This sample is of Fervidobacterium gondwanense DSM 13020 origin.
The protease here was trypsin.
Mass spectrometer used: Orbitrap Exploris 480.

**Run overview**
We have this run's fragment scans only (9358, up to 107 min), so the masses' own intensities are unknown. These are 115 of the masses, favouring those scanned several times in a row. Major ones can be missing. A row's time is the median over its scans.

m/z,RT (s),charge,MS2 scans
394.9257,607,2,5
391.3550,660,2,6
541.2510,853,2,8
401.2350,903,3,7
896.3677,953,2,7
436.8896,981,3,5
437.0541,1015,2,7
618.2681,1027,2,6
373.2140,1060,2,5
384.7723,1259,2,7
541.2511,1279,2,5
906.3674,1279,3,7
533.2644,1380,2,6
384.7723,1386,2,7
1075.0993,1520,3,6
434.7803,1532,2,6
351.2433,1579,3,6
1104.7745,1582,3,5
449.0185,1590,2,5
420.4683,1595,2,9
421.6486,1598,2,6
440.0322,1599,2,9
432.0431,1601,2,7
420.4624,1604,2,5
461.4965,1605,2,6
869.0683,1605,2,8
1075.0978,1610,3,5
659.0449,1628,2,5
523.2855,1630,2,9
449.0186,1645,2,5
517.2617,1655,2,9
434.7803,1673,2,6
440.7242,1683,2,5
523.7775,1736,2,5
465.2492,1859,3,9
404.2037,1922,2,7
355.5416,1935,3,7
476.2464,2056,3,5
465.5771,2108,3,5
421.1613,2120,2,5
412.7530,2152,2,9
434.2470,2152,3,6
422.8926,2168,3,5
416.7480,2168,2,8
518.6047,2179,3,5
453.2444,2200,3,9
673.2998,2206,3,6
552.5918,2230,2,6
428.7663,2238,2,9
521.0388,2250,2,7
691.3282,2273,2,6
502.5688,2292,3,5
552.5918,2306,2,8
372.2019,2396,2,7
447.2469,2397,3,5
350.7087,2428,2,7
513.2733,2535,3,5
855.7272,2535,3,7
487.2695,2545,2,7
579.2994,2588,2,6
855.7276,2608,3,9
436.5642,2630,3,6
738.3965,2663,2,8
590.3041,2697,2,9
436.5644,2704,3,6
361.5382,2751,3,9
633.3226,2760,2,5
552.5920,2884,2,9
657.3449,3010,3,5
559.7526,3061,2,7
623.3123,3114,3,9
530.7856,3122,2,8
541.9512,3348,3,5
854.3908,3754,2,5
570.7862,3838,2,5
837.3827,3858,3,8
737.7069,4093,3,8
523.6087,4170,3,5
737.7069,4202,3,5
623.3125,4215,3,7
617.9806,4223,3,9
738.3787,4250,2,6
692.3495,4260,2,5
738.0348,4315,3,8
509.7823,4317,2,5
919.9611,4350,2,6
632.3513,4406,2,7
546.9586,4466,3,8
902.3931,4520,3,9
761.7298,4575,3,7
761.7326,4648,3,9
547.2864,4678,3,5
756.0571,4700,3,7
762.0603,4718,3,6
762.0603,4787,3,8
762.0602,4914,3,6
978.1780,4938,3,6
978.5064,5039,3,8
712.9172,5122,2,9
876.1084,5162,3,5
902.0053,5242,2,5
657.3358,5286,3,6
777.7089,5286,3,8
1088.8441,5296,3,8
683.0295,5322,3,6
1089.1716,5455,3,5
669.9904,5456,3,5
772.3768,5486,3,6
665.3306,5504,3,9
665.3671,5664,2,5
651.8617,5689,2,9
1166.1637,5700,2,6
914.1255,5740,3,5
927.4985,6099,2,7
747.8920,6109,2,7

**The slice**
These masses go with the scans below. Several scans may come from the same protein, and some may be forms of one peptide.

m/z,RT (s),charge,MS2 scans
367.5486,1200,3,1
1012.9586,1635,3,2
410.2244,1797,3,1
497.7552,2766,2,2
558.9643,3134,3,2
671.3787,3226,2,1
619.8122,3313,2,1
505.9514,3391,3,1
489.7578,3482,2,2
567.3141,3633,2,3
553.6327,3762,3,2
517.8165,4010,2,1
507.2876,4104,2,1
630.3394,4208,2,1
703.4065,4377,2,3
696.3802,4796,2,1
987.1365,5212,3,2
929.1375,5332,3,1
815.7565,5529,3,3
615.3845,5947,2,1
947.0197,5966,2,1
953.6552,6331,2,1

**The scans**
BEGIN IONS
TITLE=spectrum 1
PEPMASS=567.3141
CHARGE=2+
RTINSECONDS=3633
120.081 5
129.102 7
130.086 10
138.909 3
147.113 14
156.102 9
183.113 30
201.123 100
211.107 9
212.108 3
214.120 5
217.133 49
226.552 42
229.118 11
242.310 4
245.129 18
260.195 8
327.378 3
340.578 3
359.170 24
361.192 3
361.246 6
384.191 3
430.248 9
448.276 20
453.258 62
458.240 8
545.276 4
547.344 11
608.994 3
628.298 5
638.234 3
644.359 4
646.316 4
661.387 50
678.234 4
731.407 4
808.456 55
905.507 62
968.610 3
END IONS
Proposed sequence: EVPFNVSTLK (confident)
Source protein: Nucleotide-binding protein (SAMN02745226_00304, A0A1M7RXR4)
Interpreted peaks:
m/z 120.081: immonium F
m/z 129.102: y1-18
m/z 130.086: y1-17
m/z 147.113: y1
m/z 201.123: a2
m/z 211.107: b2-18
m/z 212.108: b2-18 M+1
m/z 214.120: NV internal
m/z 217.133: PF-28 internal
m/z 229.118: b2
m/z 245.129: PF internal
m/z 260.195: y2
m/z 359.170: PFN internal
m/z 361.246: y3
m/z 448.276: y4
m/z 453.258: y8^2
m/z 458.240: VPFN internal
m/z 547.344: y5
m/z 644.359: y6-17
m/z 646.316: PFNVST internal
m/z 661.387: y6
m/z 808.456: y7
m/z 905.507: y8

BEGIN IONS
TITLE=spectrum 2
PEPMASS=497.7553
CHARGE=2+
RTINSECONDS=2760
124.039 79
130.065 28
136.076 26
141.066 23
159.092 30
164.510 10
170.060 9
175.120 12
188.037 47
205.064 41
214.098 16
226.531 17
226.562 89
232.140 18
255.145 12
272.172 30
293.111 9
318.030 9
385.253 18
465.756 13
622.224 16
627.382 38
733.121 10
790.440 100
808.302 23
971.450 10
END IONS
Proposed sequence: GM(+15.99)YEILPR (confident)
Source protein: Nucleotide-binding protein (SAMN02745226_00304, A0A1M7RXR4)
Interpreted peaks:
m/z 136.076: immonium Y
m/z 141.066: b2-64
m/z 175.120: y1
m/z 205.064: b2
m/z 255.145: y2-17
m/z 272.172: y2
m/z 385.253: y3
m/z 465.756: parent-64^2
m/z 627.382: y5
m/z 790.440: y6

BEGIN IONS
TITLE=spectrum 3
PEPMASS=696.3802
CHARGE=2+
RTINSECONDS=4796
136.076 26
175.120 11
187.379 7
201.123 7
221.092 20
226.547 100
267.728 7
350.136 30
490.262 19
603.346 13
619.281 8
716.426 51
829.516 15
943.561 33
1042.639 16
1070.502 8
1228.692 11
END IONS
Proposed sequence: YGEVNILLSEVR (confident)
Source protein: Alpha-amylase (SAMN02745226_00350, A0A1M7RZ59)
Interpreted peaks:
m/z 136.076: immonium Y
m/z 175.120: y1
m/z 201.123: LS internal
m/z 221.092: b2
m/z 350.136: b3
m/z 490.262: y4
m/z 603.346: y5
m/z 716.426: y6
m/z 829.516: y7
m/z 943.561: y8
m/z 1042.639: y9
m/z 1228.692: y11

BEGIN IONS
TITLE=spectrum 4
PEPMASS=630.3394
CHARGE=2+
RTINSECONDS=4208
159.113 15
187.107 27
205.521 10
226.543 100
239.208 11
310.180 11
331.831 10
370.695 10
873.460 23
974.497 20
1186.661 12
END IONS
Proposed sequence: VSVTGVMYLYK (probable)
Source protein: Nucleotide-binding protein (SAMN02745226_00304, A0A1M7RXR4)
Interpreted peaks:
m/z 159.113: a2
m/z 187.107: b2
m/z 310.180: y2
m/z 873.460: y7
m/z 974.497: y8

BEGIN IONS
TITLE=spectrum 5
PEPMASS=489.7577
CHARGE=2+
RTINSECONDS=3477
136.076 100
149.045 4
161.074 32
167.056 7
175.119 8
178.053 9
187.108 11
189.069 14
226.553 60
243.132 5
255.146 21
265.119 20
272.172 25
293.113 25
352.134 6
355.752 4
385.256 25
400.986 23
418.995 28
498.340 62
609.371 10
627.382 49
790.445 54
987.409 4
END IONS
Relative to scan 2, the neutral mass is about 16.00 Da lighter. Recurring here: scan 2's y1, y2, y3, y5 and y6. Shifted by that mass: that scan's b2 to 189.069.
Proposed sequence: GMYEILPR (confident)
Source protein: Nucleotide-binding protein (SAMN02745226_00304, A0A1M7RXR4)
Interpreted peaks:
m/z 136.076: immonium Y
m/z 161.074: a2
m/z 175.119: y1
m/z 189.069: b2
m/z 243.132: EI internal
m/z 255.146: y2-17
m/z 265.119: YE-28 internal
m/z 272.172: y2
m/z 293.113: YE internal
m/z 352.134: b3
m/z 385.256: y3
m/z 498.340: y4
m/z 609.371: y5-18
m/z 627.382: y5
m/z 790.445: y6

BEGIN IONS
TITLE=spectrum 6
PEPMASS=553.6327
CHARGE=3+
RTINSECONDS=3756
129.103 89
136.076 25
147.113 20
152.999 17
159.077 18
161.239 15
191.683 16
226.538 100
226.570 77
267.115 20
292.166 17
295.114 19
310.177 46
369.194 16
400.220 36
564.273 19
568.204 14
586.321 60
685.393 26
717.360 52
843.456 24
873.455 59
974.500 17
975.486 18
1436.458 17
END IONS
Compared with scan 4, this peptide measures about 399.21 Da heavier. The peaks in common include scan 4's y2, y7 and y8. Moved by the same mass: that scan's b2 to 586.321 (b6 here).
Proposed sequence: VGDKVSVTGVMYLYK (confident)
Source protein: Nucleotide-binding protein (SAMN02745226_00304, A0A1M7RXR4)
Interpreted peaks:
m/z 129.103: a2
m/z 136.076: immonium Y
m/z 147.113: y1
m/z 159.077: TG internal
m/z 267.115: MY-28 internal
m/z 292.166: y2-18
m/z 295.114: MY internal
m/z 310.177: y2
m/z 400.220: b4
m/z 586.321: b6
m/z 685.393: b7
m/z 717.360: y5
m/z 843.456: b9
m/z 873.455: y7
m/z 974.500: y8

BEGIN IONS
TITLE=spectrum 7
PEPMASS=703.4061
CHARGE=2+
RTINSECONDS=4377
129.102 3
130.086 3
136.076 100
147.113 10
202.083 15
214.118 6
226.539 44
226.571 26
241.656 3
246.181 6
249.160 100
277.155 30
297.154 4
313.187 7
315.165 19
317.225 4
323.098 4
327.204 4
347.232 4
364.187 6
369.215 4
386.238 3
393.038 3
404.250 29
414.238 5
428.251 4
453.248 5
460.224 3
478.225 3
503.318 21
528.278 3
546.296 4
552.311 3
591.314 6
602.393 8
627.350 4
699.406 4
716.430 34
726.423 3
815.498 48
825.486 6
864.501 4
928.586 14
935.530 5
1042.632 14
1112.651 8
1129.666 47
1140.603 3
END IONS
Proposed sequence: YLSNLVNVVGTVK (confident)
Source protein: Nucleotide-binding protein (SAMN02745226_00304, A0A1M7RXR4)
Interpreted peaks:
m/z 129.102: y1-18
m/z 130.086: y1-17
m/z 136.076: immonium Y
m/z 147.113: y1
m/z 202.083: SN internal
m/z 214.118: VN internal
m/z 246.181: y2
m/z 249.160: a2
m/z 277.155: b2
m/z 297.154: LSN-18 internal
m/z 313.187: VNV internal
m/z 315.165: LSN internal
m/z 327.204: NLV internal
m/z 347.232: y3
m/z 364.187: b3
m/z 386.238: y4-18
m/z 404.250: y4
m/z 414.238: SNLV internal
m/z 428.251: LSNL internal
m/z 460.224: b4-18
m/z 478.225: b4
m/z 503.318: y5
m/z 591.314: b5
m/z 602.393: y6
m/z 699.406: y7-17
m/z 716.430: y7
m/z 815.498: y8
m/z 928.586: y9
m/z 1042.632: y10
m/z 1129.666: y11

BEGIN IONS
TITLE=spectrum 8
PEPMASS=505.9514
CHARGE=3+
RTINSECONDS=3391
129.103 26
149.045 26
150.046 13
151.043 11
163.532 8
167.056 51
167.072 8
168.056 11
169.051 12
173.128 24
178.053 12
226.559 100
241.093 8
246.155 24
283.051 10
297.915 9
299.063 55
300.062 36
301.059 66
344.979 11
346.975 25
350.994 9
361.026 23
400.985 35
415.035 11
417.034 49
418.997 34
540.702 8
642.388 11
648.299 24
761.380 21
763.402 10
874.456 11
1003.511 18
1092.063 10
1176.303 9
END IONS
Proposed sequence: VTALKEILGETDAR (probable)
Source protein: Alpha-amylase (SAMN02745226_00350, A0A1M7RZ59)
Interpreted peaks:
m/z 173.128: a2
m/z 246.155: y2
m/z 642.388: b6
m/z 648.299: y6
m/z 761.380: y7
m/z 874.456: y8
m/z 1003.511: y9

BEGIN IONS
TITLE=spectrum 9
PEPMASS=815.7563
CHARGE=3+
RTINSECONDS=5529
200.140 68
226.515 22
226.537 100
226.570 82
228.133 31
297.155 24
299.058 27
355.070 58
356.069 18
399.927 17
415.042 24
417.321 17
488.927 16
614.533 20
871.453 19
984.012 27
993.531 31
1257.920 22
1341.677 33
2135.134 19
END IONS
Proposed sequence: not identified

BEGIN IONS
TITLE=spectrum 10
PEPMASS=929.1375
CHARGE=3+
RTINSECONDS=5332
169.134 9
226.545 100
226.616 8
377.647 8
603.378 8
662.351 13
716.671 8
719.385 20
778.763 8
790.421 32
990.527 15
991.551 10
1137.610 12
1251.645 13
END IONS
Proposed sequence: IYNAQVFQTSGEPVNFSLAGPYQVR (probable)
Source protein: Outer membrane protein insertion porin family (SAMN02745226_01509, A0A1M7T3T7)
Interpreted peaks:
m/z 662.351: y5
m/z 719.385: y6
m/z 790.421: y7
m/z 990.527: y9
m/z 1137.610: y10
m/z 1251.645: y11

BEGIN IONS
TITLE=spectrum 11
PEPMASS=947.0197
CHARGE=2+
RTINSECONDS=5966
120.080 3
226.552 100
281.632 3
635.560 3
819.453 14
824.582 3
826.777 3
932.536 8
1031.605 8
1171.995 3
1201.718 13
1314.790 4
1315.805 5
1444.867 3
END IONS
Proposed sequence: SSAGFELGLVIPMFGLVR (probable)
Source protein: Outer membrane protein insertion porin family (SAMN02745226_01509, A0A1M7T3T7)
Interpreted peaks:
m/z 120.080: immonium F
m/z 819.453: y7
m/z 932.536: y8
m/z 1031.605: y9
m/z 1201.718: y11
m/z 1314.790: y12

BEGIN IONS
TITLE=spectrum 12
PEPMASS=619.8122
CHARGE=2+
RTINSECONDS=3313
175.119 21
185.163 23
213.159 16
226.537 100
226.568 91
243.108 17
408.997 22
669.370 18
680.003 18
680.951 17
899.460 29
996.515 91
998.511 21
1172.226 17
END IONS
Proposed sequence: GGQPTEFLAYR (probable)
Source protein: Alpha-amylase (SAMN02745226_00350, A0A1M7RZ59)
Interpreted peaks:
m/z 175.119: y1
m/z 243.108: b3
m/z 669.370: y5
m/z 899.460: y7
m/z 996.515: y8

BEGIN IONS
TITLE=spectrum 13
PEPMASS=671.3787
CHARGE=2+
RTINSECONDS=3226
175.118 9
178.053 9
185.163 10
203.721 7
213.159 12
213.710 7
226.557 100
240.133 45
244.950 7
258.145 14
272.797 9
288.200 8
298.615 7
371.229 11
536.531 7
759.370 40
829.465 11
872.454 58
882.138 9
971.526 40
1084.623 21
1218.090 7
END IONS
Proposed sequence: GTVLVLNNNEIR (confident)
Source protein: Outer membrane protein insertion porin family (SAMN02745226_01509, A0A1M7T3T7)
Interpreted peaks:
m/z 175.118: y1
m/z 185.163: VL-28 internal
m/z 213.159: VL internal
m/z 240.133: b3-18
m/z 258.145: b3
m/z 288.200: y2
m/z 371.229: b4
m/z 759.370: y6
m/z 872.454: y7
m/z 971.526: y8
m/z 1084.623: y9

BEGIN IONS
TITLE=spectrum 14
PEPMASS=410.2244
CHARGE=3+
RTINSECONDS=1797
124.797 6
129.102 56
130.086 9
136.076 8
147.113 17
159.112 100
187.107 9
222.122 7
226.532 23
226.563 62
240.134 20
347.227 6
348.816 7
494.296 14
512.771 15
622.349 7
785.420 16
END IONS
Proposed sequence: SVEKYQFTVK (confident)
Source protein: Nucleotide-binding protein (SAMN02745226_00304, A0A1M7RXR4)
Interpreted peaks:
m/z 129.102: y1-18
m/z 130.086: y1-17
m/z 136.076: immonium Y
m/z 147.113: y1
m/z 159.112: a2
m/z 187.107: b2
m/z 347.227: y3
m/z 494.296: y4
m/z 512.771: y8-18^2
m/z 622.349: y5
m/z 785.420: y6

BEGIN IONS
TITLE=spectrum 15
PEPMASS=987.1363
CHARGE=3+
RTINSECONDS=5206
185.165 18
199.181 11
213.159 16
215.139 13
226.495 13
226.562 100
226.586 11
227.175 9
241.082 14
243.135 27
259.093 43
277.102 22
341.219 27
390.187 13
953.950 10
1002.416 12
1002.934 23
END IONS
Proposed sequence: VLQPETDLEC(+57.02)AKDAADSC(+57.02)PTAAIIIEE (possible)
Source protein: Ferredoxin (SAMN02745226_00226, A0A1M7RVD2), if the peptide is right
Interpreted peaks:
m/z 185.165: a2
m/z 213.159: b2
m/z 259.093: y2-18
m/z 277.102: y2
m/z 341.219: b3
m/z 390.187: y3

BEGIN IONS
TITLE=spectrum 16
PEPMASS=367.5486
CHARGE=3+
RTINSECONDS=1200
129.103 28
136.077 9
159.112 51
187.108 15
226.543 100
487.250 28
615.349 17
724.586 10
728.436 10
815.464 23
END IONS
Proposed sequence: VSVSIKPNEK (confident)
Source protein: Alpha-amylase (SAMN02745226_00350, A0A1M7RZ59)
Interpreted peaks:
m/z 129.103: y1-18
m/z 159.112: a2
m/z 187.108: b2
m/z 487.250: y4
m/z 615.349: y5
m/z 728.436: y6
m/z 815.464: y7

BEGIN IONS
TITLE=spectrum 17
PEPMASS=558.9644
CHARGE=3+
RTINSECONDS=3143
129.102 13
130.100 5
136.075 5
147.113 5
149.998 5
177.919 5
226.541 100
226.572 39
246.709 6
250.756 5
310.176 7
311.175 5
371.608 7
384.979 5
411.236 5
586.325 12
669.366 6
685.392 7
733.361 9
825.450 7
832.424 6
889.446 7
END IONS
Against scan 6, the neutral mass is about 16.00 Da heavier. The peaks in common include scan 6's b6, b7, y1 and y2. Shifted by that mass: that scan's y5 to 733.361, y7 to 889.446.
Proposed sequence: VGDKVSVTGVM(+15.99)YLYK (confident)
Source protein: Nucleotide-binding protein (SAMN02745226_00304, A0A1M7RXR4)
Interpreted peaks:
m/z 129.102: a2
m/z 136.075: immonium Y
m/z 147.113: y1
m/z 310.176: y2
m/z 586.325: b6
m/z 669.366: y5-64
m/z 685.392: b7
m/z 733.361: y5
m/z 825.450: b9-18
m/z 832.424: y6
m/z 889.446: y7

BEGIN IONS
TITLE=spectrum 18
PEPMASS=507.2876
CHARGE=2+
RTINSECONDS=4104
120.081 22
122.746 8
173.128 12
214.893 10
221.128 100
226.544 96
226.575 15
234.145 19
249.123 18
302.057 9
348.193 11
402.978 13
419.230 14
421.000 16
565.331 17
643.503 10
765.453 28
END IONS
Proposed sequence: TFTVFAISK (likely)
Source protein: Alpha-amylase (SAMN02745226_00350, A0A1M7RZ59), if the peptide is right
Interpreted peaks:
m/z 120.081: immonium F
m/z 221.128: a2
m/z 234.145: y2
m/z 249.123: b2
m/z 348.193: FTV internal
m/z 419.230: TVFA internal
m/z 565.331: y5
m/z 765.453: y7

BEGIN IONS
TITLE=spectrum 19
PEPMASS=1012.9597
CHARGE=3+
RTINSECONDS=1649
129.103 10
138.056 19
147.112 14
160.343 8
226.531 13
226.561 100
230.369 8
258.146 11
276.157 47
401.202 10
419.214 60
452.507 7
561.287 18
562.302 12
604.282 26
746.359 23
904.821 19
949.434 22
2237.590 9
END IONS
Proposed sequence: not identified

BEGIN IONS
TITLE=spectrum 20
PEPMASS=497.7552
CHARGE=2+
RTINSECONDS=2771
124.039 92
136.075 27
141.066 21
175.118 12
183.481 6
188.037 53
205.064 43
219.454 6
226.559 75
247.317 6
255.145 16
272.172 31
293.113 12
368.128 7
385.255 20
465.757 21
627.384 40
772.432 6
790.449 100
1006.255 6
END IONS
The same precursor as scan 2 and at about the same time. The peaks in common include that scan's b2, y1, y2, y3, y5 and y6.
Proposed sequence: GM(+15.99)YEILPR (confident)
Source protein: Nucleotide-binding protein (SAMN02745226_00304, A0A1M7RXR4)
Interpreted peaks:
m/z 136.075: immonium Y
m/z 141.066: b2-64
m/z 175.118: y1
m/z 205.064: b2
m/z 255.145: y2-17
m/z 272.172: y2
m/z 293.113: YE internal
m/z 368.128: b3
m/z 385.255: y3
m/z 465.757: parent-64^2
m/z 627.384: y5
m/z 772.432: y6-18
m/z 790.449: y6

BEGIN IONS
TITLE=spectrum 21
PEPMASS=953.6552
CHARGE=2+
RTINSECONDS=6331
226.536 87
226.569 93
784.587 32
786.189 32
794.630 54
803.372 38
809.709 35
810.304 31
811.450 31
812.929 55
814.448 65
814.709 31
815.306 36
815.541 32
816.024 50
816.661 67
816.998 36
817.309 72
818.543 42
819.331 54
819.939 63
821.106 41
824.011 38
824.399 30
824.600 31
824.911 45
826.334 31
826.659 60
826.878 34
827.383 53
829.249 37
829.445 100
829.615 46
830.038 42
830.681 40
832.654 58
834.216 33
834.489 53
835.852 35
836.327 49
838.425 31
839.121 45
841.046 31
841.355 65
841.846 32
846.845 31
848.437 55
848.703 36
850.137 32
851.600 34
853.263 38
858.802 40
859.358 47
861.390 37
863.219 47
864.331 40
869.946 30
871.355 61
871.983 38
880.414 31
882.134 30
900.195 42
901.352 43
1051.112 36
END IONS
Proposed sequence: no reliable match

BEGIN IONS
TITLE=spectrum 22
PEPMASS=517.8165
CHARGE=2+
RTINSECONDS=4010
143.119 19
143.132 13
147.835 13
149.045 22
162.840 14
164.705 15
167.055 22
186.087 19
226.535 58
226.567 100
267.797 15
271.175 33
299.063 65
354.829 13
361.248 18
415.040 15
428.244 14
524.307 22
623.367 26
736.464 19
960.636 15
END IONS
Proposed sequence: GAGLLVYTLK (confident)
Source protein: Alpha-amylase (SAMN02745226_00350, A0A1M7RZ59)
Interpreted peaks:
m/z 186.087: b3
m/z 361.248: y3
m/z 524.307: y4
m/z 623.367: y5
m/z 736.464: y6

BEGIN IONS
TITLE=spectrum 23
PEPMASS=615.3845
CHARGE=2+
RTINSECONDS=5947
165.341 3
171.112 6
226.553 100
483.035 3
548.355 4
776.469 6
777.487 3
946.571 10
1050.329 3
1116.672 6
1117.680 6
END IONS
Proposed sequence: IGLGLDILFIR (confident)
Source protein: Outer membrane protein beta-barrel domain-containing protein (SAMN02745226_00644, A0A1M7S8B1)
Interpreted peaks:
m/z 171.112: b2
m/z 548.355: y4
m/z 776.469: y6
m/z 777.487: b8-18
m/z 946.571: y8
m/z 1116.672: y10
m/z 1117.680: y10 M+1

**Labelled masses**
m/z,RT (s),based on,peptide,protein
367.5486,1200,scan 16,VSVSIKPNEK,Alpha-amylase (A0A1M7RZ59)
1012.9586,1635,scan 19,unassigned,-
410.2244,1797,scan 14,SVEKYQFTVK,Nucleotide-binding protein (A0A1M7RXR4)
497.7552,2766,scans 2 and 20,GM(+15.99)YEILPR,Nucleotide-binding protein (A0A1M7RXR4)
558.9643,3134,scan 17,VGDKVSVTGVM(+15.99)YLYK,Nucleotide-binding protein (A0A1M7RXR4)
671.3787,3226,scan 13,GTVLVLNNNEIR,Outer membrane protein insertion porin family (A0A1M7T3T7)
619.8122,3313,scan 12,GGQPTEFLAYR,Alpha-amylase (A0A1M7RZ59)
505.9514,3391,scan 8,VTALKEILGETDAR,Alpha-amylase (A0A1M7RZ59)
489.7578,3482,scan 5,GMYEILPR,Nucleotide-binding protein (A0A1M7RXR4)
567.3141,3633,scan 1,EVPFNVSTLK,Nucleotide-binding protein (A0A1M7RXR4)
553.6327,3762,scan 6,VGDKVSVTGVMYLYK,Nucleotide-binding protein (A0A1M7RXR4)
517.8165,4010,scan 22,GAGLLVYTLK,Alpha-amylase (A0A1M7RZ59)
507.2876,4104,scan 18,TFTVFAISK (uncertain),"Alpha-amylase (A0A1M7RZ59), if the peptide is right"
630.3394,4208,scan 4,VSVTGVMYLYK,Nucleotide-binding protein (A0A1M7RXR4)
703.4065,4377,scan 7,YLSNLVNVVGTVK,Nucleotide-binding protein (A0A1M7RXR4)
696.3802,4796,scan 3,YGEVNILLSEVR,Alpha-amylase (A0A1M7RZ59)
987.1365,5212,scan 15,VLQPETDLEC(+57.02)AKDAADSC(+57.02)PTAAIIIEE (uncertain),"Ferredoxin (A0A1M7RVD2), if the peptide is right"
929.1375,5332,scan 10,IYNAQVFQTSGEPVNFSLAGPYQVR,Outer membrane protein insertion porin family (A0A1M7T3T7)
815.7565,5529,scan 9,unassigned,-
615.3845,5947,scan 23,IGLGLDILFIR,Outer membrane protein beta-barrel domain-containing protein (A0A1M7S8B1)
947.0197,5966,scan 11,SSAGFELGLVIPMFGLVR,Outer membrane protein insertion porin family (A0A1M7T3T7)
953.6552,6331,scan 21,unassigned,-

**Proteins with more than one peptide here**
- Scans 1, 2, 4, 5, 6, 7, 14, 17 and 20: 6 peptides of Nucleotide-binding protein (SAMN02745226_00304, A0A1M7RXR4). These scans cover residues 118-140 and 153-185 of its 193 residues.
- Scans 3, 8, 12, 16 and 22: 5 peptides of Alpha-amylase (SAMN02745226_00350, A0A1M7RZ59). These scans cover residues 335-345, 448-469 and 550-573 of its 840 residues. Scan 18 may belong here too.
- Scans 10, 11 and 13: 3 peptides of Outer membrane protein insertion porin family (SAMN02745226_01509, A0A1M7T3T7). These scans cover residues 619-643, 651-662 and 692-709 of its 734 residues.